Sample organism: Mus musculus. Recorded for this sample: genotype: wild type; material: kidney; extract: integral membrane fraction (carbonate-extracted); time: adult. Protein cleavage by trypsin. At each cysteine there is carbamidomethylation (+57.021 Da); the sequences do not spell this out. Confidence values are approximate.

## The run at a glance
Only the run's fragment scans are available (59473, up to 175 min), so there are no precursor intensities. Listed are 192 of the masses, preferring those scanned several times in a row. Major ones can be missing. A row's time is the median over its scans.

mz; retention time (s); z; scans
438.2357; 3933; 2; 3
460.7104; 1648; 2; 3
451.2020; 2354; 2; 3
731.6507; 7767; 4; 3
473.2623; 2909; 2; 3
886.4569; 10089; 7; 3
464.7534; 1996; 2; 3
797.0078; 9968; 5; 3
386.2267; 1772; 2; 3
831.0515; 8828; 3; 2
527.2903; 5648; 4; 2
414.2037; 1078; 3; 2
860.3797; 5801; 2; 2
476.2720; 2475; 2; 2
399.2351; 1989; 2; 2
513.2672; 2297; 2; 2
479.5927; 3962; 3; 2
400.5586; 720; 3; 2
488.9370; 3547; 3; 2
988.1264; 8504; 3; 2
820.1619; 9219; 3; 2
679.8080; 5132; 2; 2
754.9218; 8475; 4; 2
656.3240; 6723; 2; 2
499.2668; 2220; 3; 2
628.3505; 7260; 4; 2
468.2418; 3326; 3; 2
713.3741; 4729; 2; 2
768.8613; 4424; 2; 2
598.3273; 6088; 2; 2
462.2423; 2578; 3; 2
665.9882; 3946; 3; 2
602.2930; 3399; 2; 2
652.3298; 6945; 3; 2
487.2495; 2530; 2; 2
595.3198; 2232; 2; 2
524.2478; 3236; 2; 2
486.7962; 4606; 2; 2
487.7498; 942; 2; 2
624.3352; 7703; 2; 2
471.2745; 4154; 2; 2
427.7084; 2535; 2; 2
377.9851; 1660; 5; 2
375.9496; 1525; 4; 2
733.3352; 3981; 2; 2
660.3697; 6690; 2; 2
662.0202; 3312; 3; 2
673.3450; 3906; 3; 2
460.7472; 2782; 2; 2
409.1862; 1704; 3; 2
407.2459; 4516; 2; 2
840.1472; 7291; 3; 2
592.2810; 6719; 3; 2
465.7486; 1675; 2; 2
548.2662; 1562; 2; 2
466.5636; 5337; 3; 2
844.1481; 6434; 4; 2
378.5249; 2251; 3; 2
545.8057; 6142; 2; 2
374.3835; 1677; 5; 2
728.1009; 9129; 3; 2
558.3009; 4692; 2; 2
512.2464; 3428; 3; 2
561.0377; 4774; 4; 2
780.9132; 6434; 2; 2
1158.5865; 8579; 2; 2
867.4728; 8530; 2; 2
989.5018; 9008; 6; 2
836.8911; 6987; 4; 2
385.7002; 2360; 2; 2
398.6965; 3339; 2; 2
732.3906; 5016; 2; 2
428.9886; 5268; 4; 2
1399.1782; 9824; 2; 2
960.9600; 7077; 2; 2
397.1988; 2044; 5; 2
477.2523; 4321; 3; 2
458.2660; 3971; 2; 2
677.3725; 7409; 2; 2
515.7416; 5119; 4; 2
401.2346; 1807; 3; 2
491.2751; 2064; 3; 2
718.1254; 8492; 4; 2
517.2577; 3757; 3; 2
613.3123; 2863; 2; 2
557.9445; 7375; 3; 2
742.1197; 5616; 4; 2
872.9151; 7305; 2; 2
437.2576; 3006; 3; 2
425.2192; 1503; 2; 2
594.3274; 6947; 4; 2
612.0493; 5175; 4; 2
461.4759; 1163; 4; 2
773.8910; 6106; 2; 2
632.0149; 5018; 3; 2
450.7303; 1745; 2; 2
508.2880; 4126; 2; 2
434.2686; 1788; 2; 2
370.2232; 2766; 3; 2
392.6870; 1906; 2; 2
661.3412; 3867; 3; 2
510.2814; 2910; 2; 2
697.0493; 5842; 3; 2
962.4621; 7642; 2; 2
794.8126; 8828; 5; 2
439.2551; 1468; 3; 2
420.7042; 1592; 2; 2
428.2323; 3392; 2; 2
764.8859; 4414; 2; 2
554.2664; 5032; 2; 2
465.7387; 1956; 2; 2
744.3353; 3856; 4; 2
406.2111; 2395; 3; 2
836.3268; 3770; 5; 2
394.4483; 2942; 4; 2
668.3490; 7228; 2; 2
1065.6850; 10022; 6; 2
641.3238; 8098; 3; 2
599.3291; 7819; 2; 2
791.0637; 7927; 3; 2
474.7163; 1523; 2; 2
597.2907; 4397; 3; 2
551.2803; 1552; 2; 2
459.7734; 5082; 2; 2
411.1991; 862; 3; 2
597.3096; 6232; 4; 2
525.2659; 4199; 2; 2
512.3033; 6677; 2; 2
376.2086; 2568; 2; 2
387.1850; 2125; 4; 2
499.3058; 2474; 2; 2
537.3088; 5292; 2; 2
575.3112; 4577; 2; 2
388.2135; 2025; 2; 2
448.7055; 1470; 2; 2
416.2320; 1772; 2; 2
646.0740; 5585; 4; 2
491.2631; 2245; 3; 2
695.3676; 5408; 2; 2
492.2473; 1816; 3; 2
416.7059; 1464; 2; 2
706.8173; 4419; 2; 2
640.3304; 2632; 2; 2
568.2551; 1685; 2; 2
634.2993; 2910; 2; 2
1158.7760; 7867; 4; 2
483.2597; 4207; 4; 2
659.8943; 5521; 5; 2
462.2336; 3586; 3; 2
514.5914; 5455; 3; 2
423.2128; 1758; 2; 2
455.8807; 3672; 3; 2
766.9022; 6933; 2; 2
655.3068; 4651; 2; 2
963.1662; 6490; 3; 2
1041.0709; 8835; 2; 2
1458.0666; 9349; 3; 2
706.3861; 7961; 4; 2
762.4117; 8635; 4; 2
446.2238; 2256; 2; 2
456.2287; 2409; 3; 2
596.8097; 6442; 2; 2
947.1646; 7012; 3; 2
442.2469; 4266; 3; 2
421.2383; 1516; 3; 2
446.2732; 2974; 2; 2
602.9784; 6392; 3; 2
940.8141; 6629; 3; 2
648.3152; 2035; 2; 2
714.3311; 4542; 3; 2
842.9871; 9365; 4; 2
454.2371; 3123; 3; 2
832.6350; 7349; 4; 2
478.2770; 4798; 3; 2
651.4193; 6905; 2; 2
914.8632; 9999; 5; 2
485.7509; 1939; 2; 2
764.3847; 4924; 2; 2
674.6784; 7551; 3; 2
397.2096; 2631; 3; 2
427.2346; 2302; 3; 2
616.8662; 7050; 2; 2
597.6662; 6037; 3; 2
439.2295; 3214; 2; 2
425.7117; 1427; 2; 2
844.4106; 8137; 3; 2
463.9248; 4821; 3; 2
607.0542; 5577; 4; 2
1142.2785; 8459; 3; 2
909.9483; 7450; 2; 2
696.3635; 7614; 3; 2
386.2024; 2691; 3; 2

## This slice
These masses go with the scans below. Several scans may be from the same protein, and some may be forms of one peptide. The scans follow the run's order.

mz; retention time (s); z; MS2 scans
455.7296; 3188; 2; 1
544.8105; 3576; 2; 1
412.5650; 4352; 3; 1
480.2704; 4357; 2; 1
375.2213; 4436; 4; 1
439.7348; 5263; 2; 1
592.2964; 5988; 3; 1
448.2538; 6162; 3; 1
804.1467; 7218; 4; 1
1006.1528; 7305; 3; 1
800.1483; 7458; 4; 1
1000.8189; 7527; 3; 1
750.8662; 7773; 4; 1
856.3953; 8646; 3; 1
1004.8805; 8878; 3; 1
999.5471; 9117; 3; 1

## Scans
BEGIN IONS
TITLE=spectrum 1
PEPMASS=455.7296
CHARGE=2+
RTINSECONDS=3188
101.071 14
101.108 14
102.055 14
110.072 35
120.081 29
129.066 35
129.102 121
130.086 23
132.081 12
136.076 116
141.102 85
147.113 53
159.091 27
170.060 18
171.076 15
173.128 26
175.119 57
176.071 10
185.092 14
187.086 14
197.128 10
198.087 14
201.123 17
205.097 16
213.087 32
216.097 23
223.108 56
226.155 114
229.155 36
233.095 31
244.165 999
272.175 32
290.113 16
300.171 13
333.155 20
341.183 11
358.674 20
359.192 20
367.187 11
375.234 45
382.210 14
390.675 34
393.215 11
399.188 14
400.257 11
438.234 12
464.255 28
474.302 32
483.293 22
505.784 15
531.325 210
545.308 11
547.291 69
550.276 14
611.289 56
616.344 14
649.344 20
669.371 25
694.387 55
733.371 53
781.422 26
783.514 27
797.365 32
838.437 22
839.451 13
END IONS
Proposed sequence: IWM(ox)AM(ox)VK
Assignment confidence: 0.90
Peak assignments: {"y1": 147.11, "y3": 393.22, "y4": 464.26, "y5": 611.29, "y6": 797.37, "y6^2": 399.19, "b2": 300.17, "y1-H2O": 129.10, "y1-NH3": 130.09, "y2-NH3": 229.16, "y4-CH4SO": 400.26, "y5-CH4SO": 547.29, "y6-CH4SO": 733.37, "y6-CH4SO^2": 367.19, "y6-NH3^2": 390.68, "a2": 272.18, "immonium K": 101.11, "immonium W": 159.09}
Another precursor seems to contribute: AGSYGVSIR, 2+, precursor 455.24. Ions: b2 129.07, y1 175.12, b3 216.10, y3 375.23, y4 474.30, y5 531.33, y6 694.39, y7 781.42, y8 838.44

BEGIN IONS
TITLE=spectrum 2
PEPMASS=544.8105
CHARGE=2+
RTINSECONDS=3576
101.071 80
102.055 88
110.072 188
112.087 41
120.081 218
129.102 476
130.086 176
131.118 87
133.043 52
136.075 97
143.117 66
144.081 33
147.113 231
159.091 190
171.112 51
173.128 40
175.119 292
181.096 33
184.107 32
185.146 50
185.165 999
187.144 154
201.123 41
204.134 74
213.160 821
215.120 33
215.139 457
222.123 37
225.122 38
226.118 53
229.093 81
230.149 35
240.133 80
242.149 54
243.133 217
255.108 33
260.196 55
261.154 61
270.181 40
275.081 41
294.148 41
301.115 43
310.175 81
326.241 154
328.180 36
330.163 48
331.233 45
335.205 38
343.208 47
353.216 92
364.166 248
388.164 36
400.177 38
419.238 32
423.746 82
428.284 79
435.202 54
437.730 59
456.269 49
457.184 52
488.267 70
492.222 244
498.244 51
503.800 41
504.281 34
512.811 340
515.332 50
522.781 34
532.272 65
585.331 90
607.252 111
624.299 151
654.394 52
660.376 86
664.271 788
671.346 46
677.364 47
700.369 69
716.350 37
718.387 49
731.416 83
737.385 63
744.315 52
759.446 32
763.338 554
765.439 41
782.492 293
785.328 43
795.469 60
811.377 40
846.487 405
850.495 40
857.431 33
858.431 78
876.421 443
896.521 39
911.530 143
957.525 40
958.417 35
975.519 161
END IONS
Proposed sequence: LESVRPLM(ox)K
Assignment confidence: 0.99
Peak assignments: {"y1": 147.11, "y2": 294.15, "y4": 504.28, "y5": 660.38, "y6": 759.45, "y7": 846.49, "y7^2": 423.75, "y8": 975.52, "y8^2": 488.27, "b2": 243.13, "b3": 330.16, "b5": 585.33, "b7": 795.47, "y1-H2O": 129.10, "y1-NH3": 130.09, "y2-CH4SO": 230.15, "y8-CH4SO": 911.53, "y8-H2O": 957.53, "y8-CH4SO^2": 456.27, "b2-H2O": 225.12, "a2": 215.14, "precursor-CH4SO^2": 512.81, "immonium E": 102.06, "immonium R-NH3": 112.09}

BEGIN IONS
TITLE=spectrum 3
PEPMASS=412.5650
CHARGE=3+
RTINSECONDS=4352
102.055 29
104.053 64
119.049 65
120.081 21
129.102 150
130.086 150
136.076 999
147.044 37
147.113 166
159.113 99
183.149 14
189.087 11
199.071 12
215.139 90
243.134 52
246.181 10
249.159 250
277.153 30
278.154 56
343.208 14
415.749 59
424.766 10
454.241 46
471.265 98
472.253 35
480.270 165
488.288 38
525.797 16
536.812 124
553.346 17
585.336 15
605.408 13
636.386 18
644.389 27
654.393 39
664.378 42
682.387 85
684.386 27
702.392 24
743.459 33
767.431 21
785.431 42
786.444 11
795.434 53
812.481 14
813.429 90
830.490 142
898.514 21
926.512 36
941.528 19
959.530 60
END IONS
Proposed sequence: YLESVRPLMK
Assignment confidence: 0.99
Peak assignments: {"y1": 147.11, "y2": 278.15, "y4": 488.29, "y5": 644.39, "y6": 743.46, "y7": 830.49, "y7^2": 415.75, "y8": 959.53, "y8^2": 480.27, "y9^2": 536.81, "b2": 277.15, "y1-H2O": 129.10, "y1-NH3": 130.09, "y4-NH3": 471.27, "y7-H2O": 812.48, "a2": 249.16, "internal LE-CO": 215.14, "internal LE": 243.13, "internal SVR": 343.21, "internal ESVR": 472.25, "immonium E": 102.06, "immonium M": 104.05, "immonium Y": 136.08}

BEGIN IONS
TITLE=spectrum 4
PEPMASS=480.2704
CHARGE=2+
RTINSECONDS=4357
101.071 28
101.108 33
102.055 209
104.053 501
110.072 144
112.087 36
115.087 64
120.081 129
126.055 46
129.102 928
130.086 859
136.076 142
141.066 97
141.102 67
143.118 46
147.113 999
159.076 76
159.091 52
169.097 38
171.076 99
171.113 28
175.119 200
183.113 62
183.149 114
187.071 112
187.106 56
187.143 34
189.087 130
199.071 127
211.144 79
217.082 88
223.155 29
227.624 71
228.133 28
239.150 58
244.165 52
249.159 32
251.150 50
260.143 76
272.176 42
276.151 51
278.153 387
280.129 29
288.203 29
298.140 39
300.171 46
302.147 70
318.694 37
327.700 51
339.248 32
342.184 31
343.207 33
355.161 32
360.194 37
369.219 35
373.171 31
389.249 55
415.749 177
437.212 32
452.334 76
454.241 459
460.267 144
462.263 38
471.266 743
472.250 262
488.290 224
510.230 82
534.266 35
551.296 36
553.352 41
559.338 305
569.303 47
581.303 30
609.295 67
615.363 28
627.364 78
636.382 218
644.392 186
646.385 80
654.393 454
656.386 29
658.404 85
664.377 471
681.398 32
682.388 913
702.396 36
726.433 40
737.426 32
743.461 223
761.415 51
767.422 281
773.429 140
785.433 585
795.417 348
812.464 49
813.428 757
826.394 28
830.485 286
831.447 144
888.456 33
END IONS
Compared with scan 3, this peptide measures about 276.15 Da lighter. The peaks in common include that scan's y1, y2, y4, y5, y6, y7 and y7^2.
Proposed sequence: ESVRPLMK
Assignment confidence: 0.99
Peak assignments: {"y1": 147.11, "y2": 278.15, "y4": 488.29, "y5": 644.39, "y6": 743.46, "y7": 830.49, "y7^2": 415.75, "b2": 217.08, "b4": 472.25, "b5": 569.30, "b6": 682.39, "b7": 813.43, "y1-H2O": 129.10, "y1-NH3": 130.09, "y2-H2O": 260.14, "y5-NH3": 627.36, "y6-NH3": 726.43, "b2-H2O": 199.07, "b3-H2O": 298.14, "b4-H2O": 454.24, "b4-H2O^2": 227.62, "b5-H2O": 551.30, "b5-H2O^2": 276.15, "b6-H2O": 664.38, "b7-H2O": 795.42, "a1": 102.06, "a2": 189.09, "a6": 654.39, "a7": 785.43, "precursor-H2O^2": 471.27, "internal SV-H2O": 169.10, "internal PL-CO": 183.15, "internal SV": 187.11, "internal PL": 211.14, "internal PLM": 342.18, "internal SVR": 343.21, "immonium K": 101.11, "immonium M": 104.05, "immonium R-NH3": 112.09}

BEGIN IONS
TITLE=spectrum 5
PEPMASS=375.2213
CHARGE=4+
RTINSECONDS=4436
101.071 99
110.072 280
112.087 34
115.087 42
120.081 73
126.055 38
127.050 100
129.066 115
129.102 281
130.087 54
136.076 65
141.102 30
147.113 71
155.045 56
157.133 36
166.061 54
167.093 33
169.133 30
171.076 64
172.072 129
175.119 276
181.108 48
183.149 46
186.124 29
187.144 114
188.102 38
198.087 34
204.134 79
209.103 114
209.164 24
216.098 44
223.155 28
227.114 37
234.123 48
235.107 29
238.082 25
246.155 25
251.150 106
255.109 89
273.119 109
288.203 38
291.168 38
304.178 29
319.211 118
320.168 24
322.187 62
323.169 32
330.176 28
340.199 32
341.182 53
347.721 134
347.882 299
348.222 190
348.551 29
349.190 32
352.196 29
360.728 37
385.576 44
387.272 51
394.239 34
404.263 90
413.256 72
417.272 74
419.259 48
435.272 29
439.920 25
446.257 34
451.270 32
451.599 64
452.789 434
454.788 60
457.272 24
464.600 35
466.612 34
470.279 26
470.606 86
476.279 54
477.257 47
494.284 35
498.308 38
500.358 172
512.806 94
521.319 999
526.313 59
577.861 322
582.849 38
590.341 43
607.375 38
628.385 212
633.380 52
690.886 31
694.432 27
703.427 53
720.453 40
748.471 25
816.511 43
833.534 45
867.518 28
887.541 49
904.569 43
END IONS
Proposed sequence: AGNTIHAILLYRR
Assignment confidence: 0.99
Peak assignments: {"y1": 175.12, "y3": 494.28, "y5": 720.45, "y5^2": 360.73, "y6": 833.53, "y6^2": 417.27, "y7": 904.57, "y7^2": 452.79, "y8^2": 521.32, "y8^3": 347.88, "y9^2": 577.86, "y9^3": 385.58, "y10^2": 628.39, "y10^3": 419.26, "y11^3": 457.27, "y12^3": 476.28, "b2": 129.07, "b9^2": 446.26, "y3-NH3": 477.26, "y4-NH3": 590.34, "y5-NH3": 703.43, "y6-NH3": 816.51, "y7-NH3": 887.54, "y8-NH3^2": 512.81, "a2": 101.07, "internal GN": 172.07, "internal HA-CO": 181.11, "internal NT-CO": 188.10, "internal NT-H2O": 198.09, "internal HA": 209.10, "internal NT": 216.10, "internal IH-CO": 223.16, "internal IH": 251.15, "internal GNT-H2O": 255.11, "internal GNT": 273.12, "internal IHA": 322.19, "internal TIH": 352.20, "internal IHAI": 435.27, "immonium H": 110.07, "immonium R-NH3": 112.09, "immonium Y": 136.08}

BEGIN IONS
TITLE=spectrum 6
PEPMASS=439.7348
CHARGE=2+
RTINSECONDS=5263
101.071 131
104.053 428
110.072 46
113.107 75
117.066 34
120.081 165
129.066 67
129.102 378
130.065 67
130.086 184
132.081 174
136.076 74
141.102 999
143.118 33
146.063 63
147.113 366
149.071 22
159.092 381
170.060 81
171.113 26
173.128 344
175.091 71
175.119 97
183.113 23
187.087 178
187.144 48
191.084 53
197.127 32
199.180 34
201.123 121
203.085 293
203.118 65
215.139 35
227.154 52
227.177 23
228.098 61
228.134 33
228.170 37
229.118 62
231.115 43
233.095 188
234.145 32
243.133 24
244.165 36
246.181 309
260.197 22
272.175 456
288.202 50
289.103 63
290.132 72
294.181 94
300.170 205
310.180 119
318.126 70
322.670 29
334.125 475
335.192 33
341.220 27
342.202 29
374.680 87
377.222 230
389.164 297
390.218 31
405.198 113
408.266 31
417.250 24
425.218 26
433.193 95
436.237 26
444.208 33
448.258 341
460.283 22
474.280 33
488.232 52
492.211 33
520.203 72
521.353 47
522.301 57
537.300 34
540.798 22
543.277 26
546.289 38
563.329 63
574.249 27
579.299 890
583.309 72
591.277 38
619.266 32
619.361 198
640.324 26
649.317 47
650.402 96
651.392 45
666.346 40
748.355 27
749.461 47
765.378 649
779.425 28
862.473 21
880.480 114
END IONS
Relative to scan 1, the neutral mass is about 31.99 Da lighter. Recurring here: that scan's b2 and y1. Moved by the same mass: scan 1's y5 to 579.30, y6 to 765.38.
Proposed sequence: IWMAMVK
Assignment confidence: 0.99
Peak assignments: {"y1": 147.11, "y2": 246.18, "y3": 377.22, "y4": 448.26, "y5": 579.30, "y6": 765.38, "b2": 300.17, "y1-H2O": 129.10, "y1-NH3": 130.09, "y2-H2O": 228.17, "y6-NH3": 748.36, "y6-NH3^2": 374.68, "a2": 272.18, "internal MAM": 334.13, "internal WMA": 389.16, "internal MAMV": 433.19, "internal WMAM": 520.20, "immonium M": 104.05, "immonium W": 159.09}

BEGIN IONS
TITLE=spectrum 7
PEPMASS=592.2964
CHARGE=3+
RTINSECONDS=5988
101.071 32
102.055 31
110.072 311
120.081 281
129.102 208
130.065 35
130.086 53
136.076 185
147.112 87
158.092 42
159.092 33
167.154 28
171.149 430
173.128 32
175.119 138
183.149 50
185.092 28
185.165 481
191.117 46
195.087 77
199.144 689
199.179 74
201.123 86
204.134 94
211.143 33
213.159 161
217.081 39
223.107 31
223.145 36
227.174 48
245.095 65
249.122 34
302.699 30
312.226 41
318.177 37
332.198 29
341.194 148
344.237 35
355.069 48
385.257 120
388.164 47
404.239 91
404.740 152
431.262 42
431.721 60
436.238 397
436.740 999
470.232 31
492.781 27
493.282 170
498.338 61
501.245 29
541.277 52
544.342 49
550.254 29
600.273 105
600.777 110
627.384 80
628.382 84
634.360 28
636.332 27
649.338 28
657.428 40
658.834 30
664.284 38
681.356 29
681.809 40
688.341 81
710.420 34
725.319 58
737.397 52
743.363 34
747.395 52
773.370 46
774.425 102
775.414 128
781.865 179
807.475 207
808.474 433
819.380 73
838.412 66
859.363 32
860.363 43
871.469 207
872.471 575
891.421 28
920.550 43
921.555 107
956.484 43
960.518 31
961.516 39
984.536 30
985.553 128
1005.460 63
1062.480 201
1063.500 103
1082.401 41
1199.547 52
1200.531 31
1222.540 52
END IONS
Proposed sequence: VLLSYHGWMFAEHGK
Assignment confidence: 0.99
Peak assignments: {"y1": 147.11, "y2": 204.13, "y3": 341.19, "y4": 470.23, "y5": 541.28, "y6": 688.34, "y7": 819.38, "y8": 1005.46, "y9": 1062.48, "y10": 1199.55, "y10^2": 600.27, "y11^2": 681.81, "y12^2": 725.32, "y13^2": 781.87, "y14^2": 838.41, "b2": 213.16, "b8": 956.48, "y1-H2O": 129.10, "y1-NH3": 130.09, "a2": 185.17, "internal SYH": 388.16, "internal LSYH": 501.25, "immonium E": 102.06, "immonium H": 110.07, "immonium F": 120.08, "immonium Y": 136.08, "immonium W": 159.09, "y10^2 iso1": 600.78}
Another precursor seems to contribute: VVLPM(ox)ELPIR, 2+, precursor 591.85. Ions: y1 175.12, b2 199.14, b3 312.23, y3 385.26, y4 498.34, y5 627.38, y7 871.47

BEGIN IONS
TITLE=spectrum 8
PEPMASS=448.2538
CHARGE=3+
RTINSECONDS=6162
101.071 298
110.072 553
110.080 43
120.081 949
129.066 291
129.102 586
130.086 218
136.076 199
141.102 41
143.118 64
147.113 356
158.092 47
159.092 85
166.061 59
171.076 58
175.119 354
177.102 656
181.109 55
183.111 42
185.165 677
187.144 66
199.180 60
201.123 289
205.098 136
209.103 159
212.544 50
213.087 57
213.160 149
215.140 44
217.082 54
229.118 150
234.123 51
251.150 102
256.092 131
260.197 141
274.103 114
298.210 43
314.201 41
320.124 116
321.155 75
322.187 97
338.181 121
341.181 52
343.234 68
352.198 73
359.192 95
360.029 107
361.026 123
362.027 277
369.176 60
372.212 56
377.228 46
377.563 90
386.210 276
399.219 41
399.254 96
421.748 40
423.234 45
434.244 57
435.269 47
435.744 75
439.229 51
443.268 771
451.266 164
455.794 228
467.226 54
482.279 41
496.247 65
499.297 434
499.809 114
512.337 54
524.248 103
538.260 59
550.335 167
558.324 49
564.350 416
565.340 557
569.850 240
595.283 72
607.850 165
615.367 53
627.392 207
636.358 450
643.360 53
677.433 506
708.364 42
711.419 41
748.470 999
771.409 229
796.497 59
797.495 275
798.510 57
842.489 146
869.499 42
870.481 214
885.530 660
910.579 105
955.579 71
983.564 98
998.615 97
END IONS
Proposed sequence: AGN(deam)TIHAILLYR
Assignment confidence: 0.99
Peak assignments: {"y1": 175.12, "y2": 338.18, "y3": 451.27, "y4": 564.35, "y5": 677.43, "y6": 748.47, "y7": 885.53, "y7^2": 443.27, "y8": 998.62, "y8^2": 499.81, "y9^2": 550.34, "y10^2": 607.85, "y11^2": 636.36, "b2": 129.07, "b6": 595.28, "y1-NH3": 158.09, "y2-NH3": 321.16, "y3-NH3": 434.24, "a2": 101.07, "internal GN(deam)T-H2O": 256.09, "internal GN(deam)T": 274.10, "internal AIL": 298.21, "internal IHA": 322.19, "internal TIH": 352.20, "internal TIHA": 423.23, "internal IHAI": 435.27, "internal N(deam)TIH": 467.23, "immonium H": 110.07, "immonium Y": 136.08}

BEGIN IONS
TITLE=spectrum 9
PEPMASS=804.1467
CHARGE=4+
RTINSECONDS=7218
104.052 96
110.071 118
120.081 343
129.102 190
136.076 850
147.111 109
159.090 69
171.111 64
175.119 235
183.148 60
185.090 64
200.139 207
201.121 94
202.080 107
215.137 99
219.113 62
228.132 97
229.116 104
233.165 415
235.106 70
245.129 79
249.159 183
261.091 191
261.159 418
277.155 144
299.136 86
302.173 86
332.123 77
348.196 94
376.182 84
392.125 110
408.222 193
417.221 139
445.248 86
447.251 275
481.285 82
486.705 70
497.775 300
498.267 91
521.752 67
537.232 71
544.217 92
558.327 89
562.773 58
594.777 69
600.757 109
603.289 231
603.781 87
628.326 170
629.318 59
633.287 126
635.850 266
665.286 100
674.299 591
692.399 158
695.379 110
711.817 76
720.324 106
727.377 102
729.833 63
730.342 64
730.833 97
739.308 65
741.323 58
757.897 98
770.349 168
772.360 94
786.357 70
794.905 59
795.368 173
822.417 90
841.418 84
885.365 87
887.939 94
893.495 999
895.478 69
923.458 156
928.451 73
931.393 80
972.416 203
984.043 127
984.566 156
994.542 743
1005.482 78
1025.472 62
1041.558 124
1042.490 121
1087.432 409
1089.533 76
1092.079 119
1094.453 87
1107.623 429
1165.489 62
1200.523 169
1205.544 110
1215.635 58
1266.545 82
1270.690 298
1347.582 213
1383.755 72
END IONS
Proposed sequence: GRGPIM(ox)VNSNYYAMEMLYITPTHIQAAR
Assignment confidence: 0.99
Peak assignments: {"y1": 175.12, "y4": 445.25, "y5": 558.33, "y6": 695.38, "y6^2": 348.20, "y8": 893.50, "y8^2": 447.25, "y9": 994.54, "y9^2": 497.78, "y10": 1107.62, "y11": 1270.69, "y11^2": 635.85, "y12": 1383.76, "y12^2": 692.40, "y13^2": 757.90, "y14^2": 822.42, "y15^2": 887.94, "y16^2": 923.46, "b5": 481.29, "b6": 628.33, "b7": 727.38, "b8": 841.42, "b9": 928.45, "b10": 1042.49, "b10^2": 521.75, "b11": 1205.54, "b11^2": 603.29, "b13^2": 720.32, "b10-NH3": 1025.47, "b11-NH3^2": 594.78, "b13-NH3^2": 711.82, "internal NS": 202.08, "internal IT": 215.14, "internal YA": 235.11, "internal ML": 245.13, "internal LY-CO": 249.16, "internal ME": 261.09, "internal LY": 277.16, "internal AME": 332.12, "internal MEM": 392.13, "internal EMLY": 537.23, "immonium M": 104.05, "immonium H": 110.07, "immonium Y": 136.08}

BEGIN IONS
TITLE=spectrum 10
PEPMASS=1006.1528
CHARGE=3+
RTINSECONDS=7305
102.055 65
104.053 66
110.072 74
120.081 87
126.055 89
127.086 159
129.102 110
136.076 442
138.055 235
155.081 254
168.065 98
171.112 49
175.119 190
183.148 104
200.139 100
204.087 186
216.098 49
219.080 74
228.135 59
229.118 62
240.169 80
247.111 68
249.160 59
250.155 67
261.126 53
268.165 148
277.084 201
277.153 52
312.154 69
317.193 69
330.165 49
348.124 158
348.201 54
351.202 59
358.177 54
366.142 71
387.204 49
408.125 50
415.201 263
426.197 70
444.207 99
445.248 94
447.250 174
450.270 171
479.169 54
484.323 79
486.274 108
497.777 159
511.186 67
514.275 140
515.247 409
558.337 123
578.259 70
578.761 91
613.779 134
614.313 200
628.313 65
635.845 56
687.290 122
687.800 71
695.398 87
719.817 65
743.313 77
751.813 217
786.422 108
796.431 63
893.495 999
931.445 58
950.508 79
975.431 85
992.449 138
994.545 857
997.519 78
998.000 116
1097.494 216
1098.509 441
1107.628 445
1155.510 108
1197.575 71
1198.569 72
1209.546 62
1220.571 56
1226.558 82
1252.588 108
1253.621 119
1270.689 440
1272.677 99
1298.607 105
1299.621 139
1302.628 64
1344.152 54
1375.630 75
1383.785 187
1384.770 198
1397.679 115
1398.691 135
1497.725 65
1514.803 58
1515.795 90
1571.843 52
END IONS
Against scan 9, the neutral mass is about 197.12 Da lighter. The peaks in common include scan 9's y8, y8^2, y9, y9^2, y10, y11, y11^2 and y12.
Proposed sequence: GPIM(ox)VNSNYYAM(ox)EMLYITPTHIQAAR
Assignment confidence: 0.90
Runners-up: GPIM(ox)VNSNYYAMEM(ox)LYITPTHIQAAR (confidence 0.05)
Peak assignments (best match): {"y1": 175.12, "y3": 317.19, "y4": 445.25, "y5": 558.34, "y6": 695.40, "y6^2": 348.20, "y7": 796.43, "y8": 893.50, "y8^2": 447.25, "y9": 994.55, "y9^2": 497.78, "y10": 1107.63, "y11": 1270.69, "y11^2": 635.85, "y12": 1383.79, "y13": 1514.80, "b2": 155.08, "b3": 268.17, "b4": 415.20, "b5": 514.28, "b6": 628.31, "b9": 992.45, "b10": 1155.51, "b11": 1226.56, "b3-H2O": 250.16, "b4-CH4SO": 351.20, "b5-CH4SO": 450.27, "b9-NH3": 975.43, "a2": 127.09, "a3": 240.17, "a4": 387.20, "a5": 486.27, "internal AM(ox)": 219.08, "internal M(ox)V": 247.11, "internal LY-CO": 249.16, "internal IM(ox)": 261.13, "internal M(ox)E": 277.08, "internal LY": 277.15, "internal AM(ox)E": 348.12, "internal PIM(ox)": 358.18, "internal M(ox)EM": 408.13, "internal YAM(ox)E": 511.19, "immonium E": 102.06, "immonium M": 104.05, "immonium H": 110.07, "immonium Y": 136.08, "y13 iso1": 1515.80}

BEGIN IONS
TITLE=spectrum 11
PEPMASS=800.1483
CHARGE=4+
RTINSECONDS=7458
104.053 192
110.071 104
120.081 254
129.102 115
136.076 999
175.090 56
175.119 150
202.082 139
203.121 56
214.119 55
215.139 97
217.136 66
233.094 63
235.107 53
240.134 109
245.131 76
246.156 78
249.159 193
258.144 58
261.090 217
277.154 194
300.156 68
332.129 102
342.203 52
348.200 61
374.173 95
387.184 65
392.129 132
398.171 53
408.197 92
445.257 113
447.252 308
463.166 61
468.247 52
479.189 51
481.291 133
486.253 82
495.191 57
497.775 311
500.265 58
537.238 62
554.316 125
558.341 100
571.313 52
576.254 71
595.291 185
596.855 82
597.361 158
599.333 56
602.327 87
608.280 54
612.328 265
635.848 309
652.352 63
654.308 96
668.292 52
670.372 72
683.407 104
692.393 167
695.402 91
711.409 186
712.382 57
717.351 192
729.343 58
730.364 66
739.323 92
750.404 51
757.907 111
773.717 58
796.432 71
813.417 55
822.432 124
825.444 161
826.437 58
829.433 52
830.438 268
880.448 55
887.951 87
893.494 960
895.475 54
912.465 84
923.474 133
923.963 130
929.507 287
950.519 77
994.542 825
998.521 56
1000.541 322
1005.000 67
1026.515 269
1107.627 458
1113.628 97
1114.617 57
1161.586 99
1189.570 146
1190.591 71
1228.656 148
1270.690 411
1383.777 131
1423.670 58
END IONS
Compared with scan 9, this peptide measures about 15.99 Da lighter. The peaks in common include scan 9's y11, y11^2, y12, y12^2, y13^2, y14^2, y15^2 and y16^2. Shifted by that mass, divided by the ion's charge: that scan's b6 to 612.33, b9 to 912.47, b10 to 1026.52, b11 to 1189.57, b11^2 to 595.29.
Proposed sequence: GRGPIMVNSNYYAMEMLYITPTHIQAAR
Assignment confidence: 0.99
Peak assignments: {"y1": 175.12, "y2": 246.16, "y4": 445.26, "y5": 558.34, "y6": 695.40, "y6^2": 348.20, "y7": 796.43, "y8": 893.49, "y8^2": 447.25, "y9": 994.54, "y9^2": 497.78, "y10": 1107.63, "y10^2": 554.32, "y11": 1270.69, "y11^2": 635.85, "y12": 1383.78, "y12^2": 692.39, "y13^2": 757.91, "y14^2": 822.43, "y15^2": 887.95, "y16^2": 923.47, "y17^2": 1005.00, "b5": 481.29, "b6": 612.33, "b8": 825.44, "b9": 912.47, "b10": 1026.52, "b11": 1189.57, "b11^2": 595.29, "b13": 1423.67, "y14-H2O^2": 813.42, "a10": 998.52, "a11": 1161.59, "internal NS": 202.08, "internal VN": 214.12, "internal IT": 215.14, "internal IM-CO": 217.14, "internal ME-CO": 233.09, "internal YA": 235.11, "internal IM": 245.13, "internal LY-CO": 249.16, "internal ME": 261.09, "internal LY": 277.15, "internal TPT": 300.16, "internal AME": 332.13, "internal EML": 374.17, "internal MEM": 392.13, "internal YYA": 398.17, "internal MLY": 408.20, "internal AMEM": 463.17, "internal NSNY": 479.19, "internal YAME": 495.19, "internal EMLY": 537.24, "immonium M": 104.05, "immonium H": 110.07, "immonium Y": 136.08}

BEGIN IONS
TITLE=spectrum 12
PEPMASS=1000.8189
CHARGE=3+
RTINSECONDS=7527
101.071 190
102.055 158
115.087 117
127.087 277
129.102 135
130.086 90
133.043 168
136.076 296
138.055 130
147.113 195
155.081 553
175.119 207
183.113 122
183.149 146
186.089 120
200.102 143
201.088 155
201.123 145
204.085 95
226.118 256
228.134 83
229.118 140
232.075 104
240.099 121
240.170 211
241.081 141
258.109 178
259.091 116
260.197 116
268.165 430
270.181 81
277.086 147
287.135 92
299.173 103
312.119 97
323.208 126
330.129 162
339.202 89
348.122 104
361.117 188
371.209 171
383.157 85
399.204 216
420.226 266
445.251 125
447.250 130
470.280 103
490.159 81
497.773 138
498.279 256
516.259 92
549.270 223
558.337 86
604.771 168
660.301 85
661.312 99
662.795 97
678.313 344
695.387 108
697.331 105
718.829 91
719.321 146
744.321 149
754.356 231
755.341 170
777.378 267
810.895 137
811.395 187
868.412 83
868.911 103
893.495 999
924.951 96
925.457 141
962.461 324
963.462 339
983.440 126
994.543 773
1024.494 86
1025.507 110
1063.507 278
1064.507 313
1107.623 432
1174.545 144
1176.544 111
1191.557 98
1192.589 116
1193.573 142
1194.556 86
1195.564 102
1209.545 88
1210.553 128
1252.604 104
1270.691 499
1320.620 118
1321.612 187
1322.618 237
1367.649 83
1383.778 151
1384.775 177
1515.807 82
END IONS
Relative to scan 10, the neutral mass is about 16.00 Da lighter. Recurring here: that scan's y6, y8, y8^2, y9, y9^2, y10, y11 and y12. Moved by the same mass: that scan's b4 to 399.20, b5 to 498.28, b11 to 1210.55.
Proposed sequence: GPIMVNSNYYAMEM(ox)LYITPTHIQAAR
Assignment confidence: 0.55
Runners-up: GPIMVNSNYYAM(ox)EMLYITPTHIQAAR (confidence 0.45)
Peak assignments (best match): {"y1": 175.12, "y4": 445.25, "y5": 558.34, "y6": 695.39, "y8": 893.50, "y8^2": 447.25, "y9": 994.54, "y9^2": 497.77, "y10": 1107.62, "y11": 1270.69, "y12": 1383.78, "b2": 155.08, "b3": 268.17, "b4": 399.20, "b5": 498.28, "b11": 1210.55, "a2": 127.09, "a3": 240.17, "a4": 371.21, "a5": 470.28, "immonium Q": 101.07, "immonium E": 102.06, "immonium Y": 136.08, "y12 iso1": 1384.78}
Another precursor seems to contribute: LDPQLQLHCSDEIANLCAEEAAAQEQTGQVEECLK, 4+, precursor 1000.21. Ions: y1 147.11, b2 229.12, y2 260.20, y3 420.23, y4 549.27, y5 678.31, y6 777.38, y8 962.46, y9 1063.51

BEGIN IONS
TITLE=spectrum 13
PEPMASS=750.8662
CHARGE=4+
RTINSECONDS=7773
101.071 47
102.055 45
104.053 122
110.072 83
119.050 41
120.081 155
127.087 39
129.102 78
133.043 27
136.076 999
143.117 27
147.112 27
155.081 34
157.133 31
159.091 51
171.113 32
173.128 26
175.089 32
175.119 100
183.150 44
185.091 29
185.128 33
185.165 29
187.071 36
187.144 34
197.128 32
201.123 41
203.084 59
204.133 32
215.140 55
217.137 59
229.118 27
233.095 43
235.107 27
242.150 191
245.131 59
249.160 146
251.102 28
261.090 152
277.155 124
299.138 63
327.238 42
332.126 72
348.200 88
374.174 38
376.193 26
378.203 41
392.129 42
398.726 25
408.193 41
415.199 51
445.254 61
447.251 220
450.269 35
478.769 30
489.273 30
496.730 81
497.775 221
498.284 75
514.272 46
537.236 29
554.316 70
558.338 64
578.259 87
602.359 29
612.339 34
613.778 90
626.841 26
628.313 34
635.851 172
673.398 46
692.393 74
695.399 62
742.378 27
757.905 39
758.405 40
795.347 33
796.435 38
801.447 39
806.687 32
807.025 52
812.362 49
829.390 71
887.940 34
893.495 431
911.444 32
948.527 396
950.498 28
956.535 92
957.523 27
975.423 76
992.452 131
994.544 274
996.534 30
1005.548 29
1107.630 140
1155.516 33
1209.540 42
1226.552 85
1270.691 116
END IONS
Against scan 10, this peptide measures about 16.00 Da lighter. Recurring here: scan 10's y7, y8, y8^2, y9, y9^2, y10, y11 and y11^2.
Proposed sequence: GPIM(ox)VNSNYYAMEMLYITPTHIQAAR
Assignment confidence: 0.99
Peak assignments: {"y1": 175.12, "y4": 445.25, "y5": 558.34, "y6": 695.40, "y6^2": 348.20, "y7": 796.44, "y7^2": 398.73, "y8": 893.50, "y8^2": 447.25, "y9": 994.54, "y9^2": 497.78, "y10": 1107.63, "y10^2": 554.32, "y11": 1270.69, "y11^2": 635.85, "y12^2": 692.39, "y13^2": 757.91, "y15^2": 887.94, "b2": 155.08, "b4": 415.20, "b5": 514.27, "b6": 628.31, "b8": 829.39, "b9": 992.45, "b10": 1155.52, "b11": 1226.55, "y11-H2O^2": 626.84, "b5-CH4SO": 450.27, "b8-NH3": 812.36, "b9-NH3": 975.42, "b11-NH3": 1209.54, "a2": 127.09, "internal AM-CO": 175.09, "internal IT-CO": 187.14, "internal IT-H2O": 197.13, "internal AM": 203.08, "internal IT": 215.14, "internal ML-CO": 217.14, "internal ME-CO": 233.10, "internal YA": 235.11, "internal IQ": 242.15, "internal ML": 245.13, "internal LY-CO": 249.16, "internal ME": 261.09, "internal LY": 277.16, "internal AME": 332.13, "internal EML": 374.17, "internal YIT": 378.20, "internal MEM": 392.13, "internal MLY": 408.19, "internal EMLY": 537.24, "immonium Q": 101.07, "immonium E": 102.06, "immonium M": 104.05, "immonium H": 110.07, "immonium Y": 136.08, "y13^2 iso1": 758.41}

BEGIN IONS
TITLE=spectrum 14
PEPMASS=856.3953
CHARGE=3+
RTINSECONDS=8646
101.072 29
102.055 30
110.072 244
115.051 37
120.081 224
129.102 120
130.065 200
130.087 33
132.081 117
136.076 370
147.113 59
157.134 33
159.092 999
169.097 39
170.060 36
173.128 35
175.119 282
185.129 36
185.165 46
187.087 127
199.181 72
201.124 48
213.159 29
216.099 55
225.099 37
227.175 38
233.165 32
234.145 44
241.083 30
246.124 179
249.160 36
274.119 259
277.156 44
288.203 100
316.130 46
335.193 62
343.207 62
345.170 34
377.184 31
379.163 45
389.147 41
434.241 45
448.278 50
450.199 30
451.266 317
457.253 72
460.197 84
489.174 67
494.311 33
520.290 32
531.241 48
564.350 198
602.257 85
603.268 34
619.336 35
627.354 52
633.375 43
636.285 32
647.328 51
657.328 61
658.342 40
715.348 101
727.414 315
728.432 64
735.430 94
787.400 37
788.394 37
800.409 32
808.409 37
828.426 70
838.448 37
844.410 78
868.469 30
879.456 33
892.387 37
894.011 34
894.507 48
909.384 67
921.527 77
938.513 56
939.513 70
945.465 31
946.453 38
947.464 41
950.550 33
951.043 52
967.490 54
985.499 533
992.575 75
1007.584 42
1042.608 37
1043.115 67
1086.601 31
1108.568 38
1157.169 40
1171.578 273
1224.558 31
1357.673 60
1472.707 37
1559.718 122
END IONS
Proposed sequence: SWWATNYVSDWWEEYIYLR
Assignment confidence: 0.99
Peak assignments: {"y1": 175.12, "y2": 288.20, "y3": 451.27, "y4": 564.35, "y5": 727.41, "y7": 985.50, "y8": 1171.58, "y11": 1559.72, "b2": 274.12, "b3": 460.20, "b7": 909.38, "y3-NH3": 434.24, "y6-H2O": 838.45, "y7-H2O": 967.49, "a2": 246.12, "internal TN": 216.10, "internal YI-CO": 249.16, "internal YI": 277.16, "internal WE": 316.13, "internal NYV": 377.18, "internal TNY": 379.16, "internal SDW": 389.15, "internal ATNY": 450.20, "immonium E": 102.06, "immonium Y": 136.08, "immonium W": 159.09}

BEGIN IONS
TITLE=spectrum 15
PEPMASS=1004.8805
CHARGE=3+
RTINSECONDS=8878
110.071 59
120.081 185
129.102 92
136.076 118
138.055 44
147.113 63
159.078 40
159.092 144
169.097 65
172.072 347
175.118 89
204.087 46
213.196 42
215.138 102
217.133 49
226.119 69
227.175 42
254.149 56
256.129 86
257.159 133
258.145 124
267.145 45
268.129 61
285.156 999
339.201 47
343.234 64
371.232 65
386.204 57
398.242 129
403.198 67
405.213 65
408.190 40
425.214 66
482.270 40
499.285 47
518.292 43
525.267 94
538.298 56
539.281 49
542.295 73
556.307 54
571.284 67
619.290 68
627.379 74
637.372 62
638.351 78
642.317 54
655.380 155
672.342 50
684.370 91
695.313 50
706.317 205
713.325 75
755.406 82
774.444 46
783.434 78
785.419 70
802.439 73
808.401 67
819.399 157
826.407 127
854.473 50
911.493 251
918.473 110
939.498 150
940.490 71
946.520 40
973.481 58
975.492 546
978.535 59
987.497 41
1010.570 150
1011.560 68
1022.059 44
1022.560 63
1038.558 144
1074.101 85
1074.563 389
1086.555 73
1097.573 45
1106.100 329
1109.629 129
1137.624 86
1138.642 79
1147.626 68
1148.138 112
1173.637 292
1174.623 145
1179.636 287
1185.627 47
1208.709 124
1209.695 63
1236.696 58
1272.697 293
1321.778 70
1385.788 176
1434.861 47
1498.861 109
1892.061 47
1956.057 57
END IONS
Proposed sequence: NGIITGVFPASPSSWLIVVVGVISSM(ox)HTK
Assignment confidence: 0.99
Peak assignments: {"y1": 147.11, "y5": 619.29, "y6": 706.32, "y7": 819.40, "y8": 918.47, "y9": 975.49, "y10": 1074.56, "y11": 1173.64, "y12": 1272.70, "y13": 1385.79, "y14": 1498.86, "y18": 1956.06, "y18^2": 978.54, "y19^2": 1022.06, "y21^2": 1106.10, "y22^2": 1179.64, "b2": 172.07, "b3": 285.16, "b4": 398.24, "b5": 499.29, "b6": 556.31, "b7": 655.38, "b8": 802.44, "y1-H2O": 129.10, "y6-CH4SO": 642.32, "y7-CH4SO": 755.41, "y8-CH4SO": 854.47, "y9-CH4SO": 911.49, "y10-CH4SO": 1010.57, "y11-CH4SO": 1109.63, "y12-CH4SO": 1208.71, "y13-CH4SO": 1321.78, "y14-CH4SO": 1434.86, "y18-CH4SO": 1892.06, "y21-CH4SO^2": 1074.10, "y21-NH3^2": 1097.57, "y22-CH4SO^2": 1147.63, "b3-H2O": 267.15, "b3-NH3": 268.13, "b5-NH3": 482.27, "b6-H2O": 538.30, "b6-NH3": 539.28, "b7-H2O": 637.37, "b7-NH3": 638.35, "b8-NH3": 785.42, "a3": 257.16, "a7": 627.38, "internal TG": 159.08, "internal PA": 169.10, "internal IT": 215.14, "internal II": 227.18, "internal PAS": 256.13, "internal TGV": 258.15, "internal ITGV": 371.23, "internal FPAS": 403.20, "internal TGVF": 405.21, "internal PSSWL": 571.28, "internal PSSWLI": 684.37, "immonium H": 110.07, "immonium F": 120.08, "immonium W": 159.09, "y19^2 iso1": 1022.56}

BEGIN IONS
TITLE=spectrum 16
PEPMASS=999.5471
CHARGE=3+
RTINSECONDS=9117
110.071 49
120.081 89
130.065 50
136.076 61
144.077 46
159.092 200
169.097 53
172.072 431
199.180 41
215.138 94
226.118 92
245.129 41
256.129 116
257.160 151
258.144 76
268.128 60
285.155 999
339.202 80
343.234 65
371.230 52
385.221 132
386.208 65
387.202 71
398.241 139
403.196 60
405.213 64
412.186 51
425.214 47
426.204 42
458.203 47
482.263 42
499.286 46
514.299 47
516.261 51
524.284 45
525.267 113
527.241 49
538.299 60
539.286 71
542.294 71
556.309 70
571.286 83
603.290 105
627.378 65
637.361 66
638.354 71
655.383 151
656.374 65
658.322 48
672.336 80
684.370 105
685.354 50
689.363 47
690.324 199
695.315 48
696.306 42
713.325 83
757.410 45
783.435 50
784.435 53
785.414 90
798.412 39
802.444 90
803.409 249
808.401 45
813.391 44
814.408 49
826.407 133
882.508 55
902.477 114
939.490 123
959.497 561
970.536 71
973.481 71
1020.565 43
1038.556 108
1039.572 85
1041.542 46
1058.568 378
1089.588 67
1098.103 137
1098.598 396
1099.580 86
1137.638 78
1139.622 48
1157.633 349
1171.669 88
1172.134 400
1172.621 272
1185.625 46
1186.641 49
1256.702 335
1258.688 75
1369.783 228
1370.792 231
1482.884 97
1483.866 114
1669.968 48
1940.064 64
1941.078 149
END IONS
Against scan 15, this peptide measures about 16.00 Da lighter. The peaks in common include scan 15's b2, b3, b4, b5, b6, b7 and b8. Moved by the same mass: scan 15's y5 to 603.29, y6 to 690.32, y7 to 803.41, y8 to 902.48, y9 to 959.50.
Proposed sequence: NGIITGVFPASPSSWLIVVVGVISSMHTK
Assignment confidence: 0.99
Peak assignments: {"y3": 385.22, "y4": 516.26, "y5": 603.29, "y6": 690.32, "y7": 803.41, "y8": 902.48, "y9": 959.50, "y10": 1058.57, "y11": 1157.63, "y12": 1256.70, "y13": 1369.78, "y14": 1482.88, "y18": 1940.06, "y21^2": 1098.10, "b2": 172.07, "b3": 285.16, "b4": 398.24, "b5": 499.29, "b6": 556.31, "b7": 655.38, "b8": 802.44, "b10": 970.54, "y10-NH3": 1041.54, "y11-H2O": 1139.62, "y21-NH3^2": 1089.59, "b3-NH3": 268.13, "b5-NH3": 482.26, "b6-H2O": 538.30, "b6-NH3": 539.29, "b7-H2O": 637.36, "b7-NH3": 638.35, "b8-H2O": 784.44, "b8-NH3": 785.41, "a2": 144.08, "a3": 257.16, "a7": 627.38, "internal PA": 169.10, "internal IT": 215.14, "internal FP": 245.13, "internal PAS": 256.13, "internal TGV": 258.14, "internal ITGV": 371.23, "internal SWL": 387.20, "internal FPAS": 403.20, "internal TGVF": 405.21, "internal PSSW": 458.20, "internal PSSWL": 571.29, "internal PSSWLI": 684.37, "immonium H": 110.07, "immonium F": 120.08, "immonium W": 159.09, "y13 iso1": 1370.79}

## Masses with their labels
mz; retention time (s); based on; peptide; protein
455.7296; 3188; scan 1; IWM(ox)AM(ox)VK; Cpt1a
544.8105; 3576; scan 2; LESVRPLM(ox)K; Cpt1a
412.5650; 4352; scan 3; YLESVRPLMK; Cpt1a
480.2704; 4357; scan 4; ESVRPLMK; Cpt1a
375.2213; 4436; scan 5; AGNTIHAILLYRR; Cpt1a
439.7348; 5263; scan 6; IWMAMVK; Cpt1a
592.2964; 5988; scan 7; VLLSYHGWMFAEHGK; Cpt1a
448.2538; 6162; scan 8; AGN(deam)TIHAILLYR; Cpt1a
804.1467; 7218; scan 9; GRGPIM(ox)VNSNYYAMEMLYITPTHIQAAR; Cpt1a
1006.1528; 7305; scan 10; GPIM(ox)VNSNYYAM(ox)EMLYITPTHIQAAR (site uncertain); Cpt1a
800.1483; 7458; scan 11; GRGPIMVNSNYYAMEMLYITPTHIQAAR; Cpt1a
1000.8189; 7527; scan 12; GPIMVNSNYYAMEM(ox)LYITPTHIQAAR (site uncertain); Cpt1a
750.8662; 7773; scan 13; GPIM(ox)VNSNYYAMEMLYITPTHIQAAR; Cpt1a
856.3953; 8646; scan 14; SWWATNYVSDWWEEYIYLR; Cpt1a
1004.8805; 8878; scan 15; NGIITGVFPASPSSWLIVVVGVISSM(ox)HTK; Cpt1a
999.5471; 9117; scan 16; NGIITGVFPASPSSWLIVVVGVISSMHTK; Cpt1a

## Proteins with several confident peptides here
- Scans 1, 2, 3, 4, 5, 6, 7, 8, 9, 10, 11, 12, 13, 14, 15 and 16: 11 peptides of Carnitine O-palmitoyltransferase 1, liver isoform (Cpt1a, P97742). These scans cover residues 48-76, 128-142, 149-155, 186-195 and 225-284 of its 773 residues.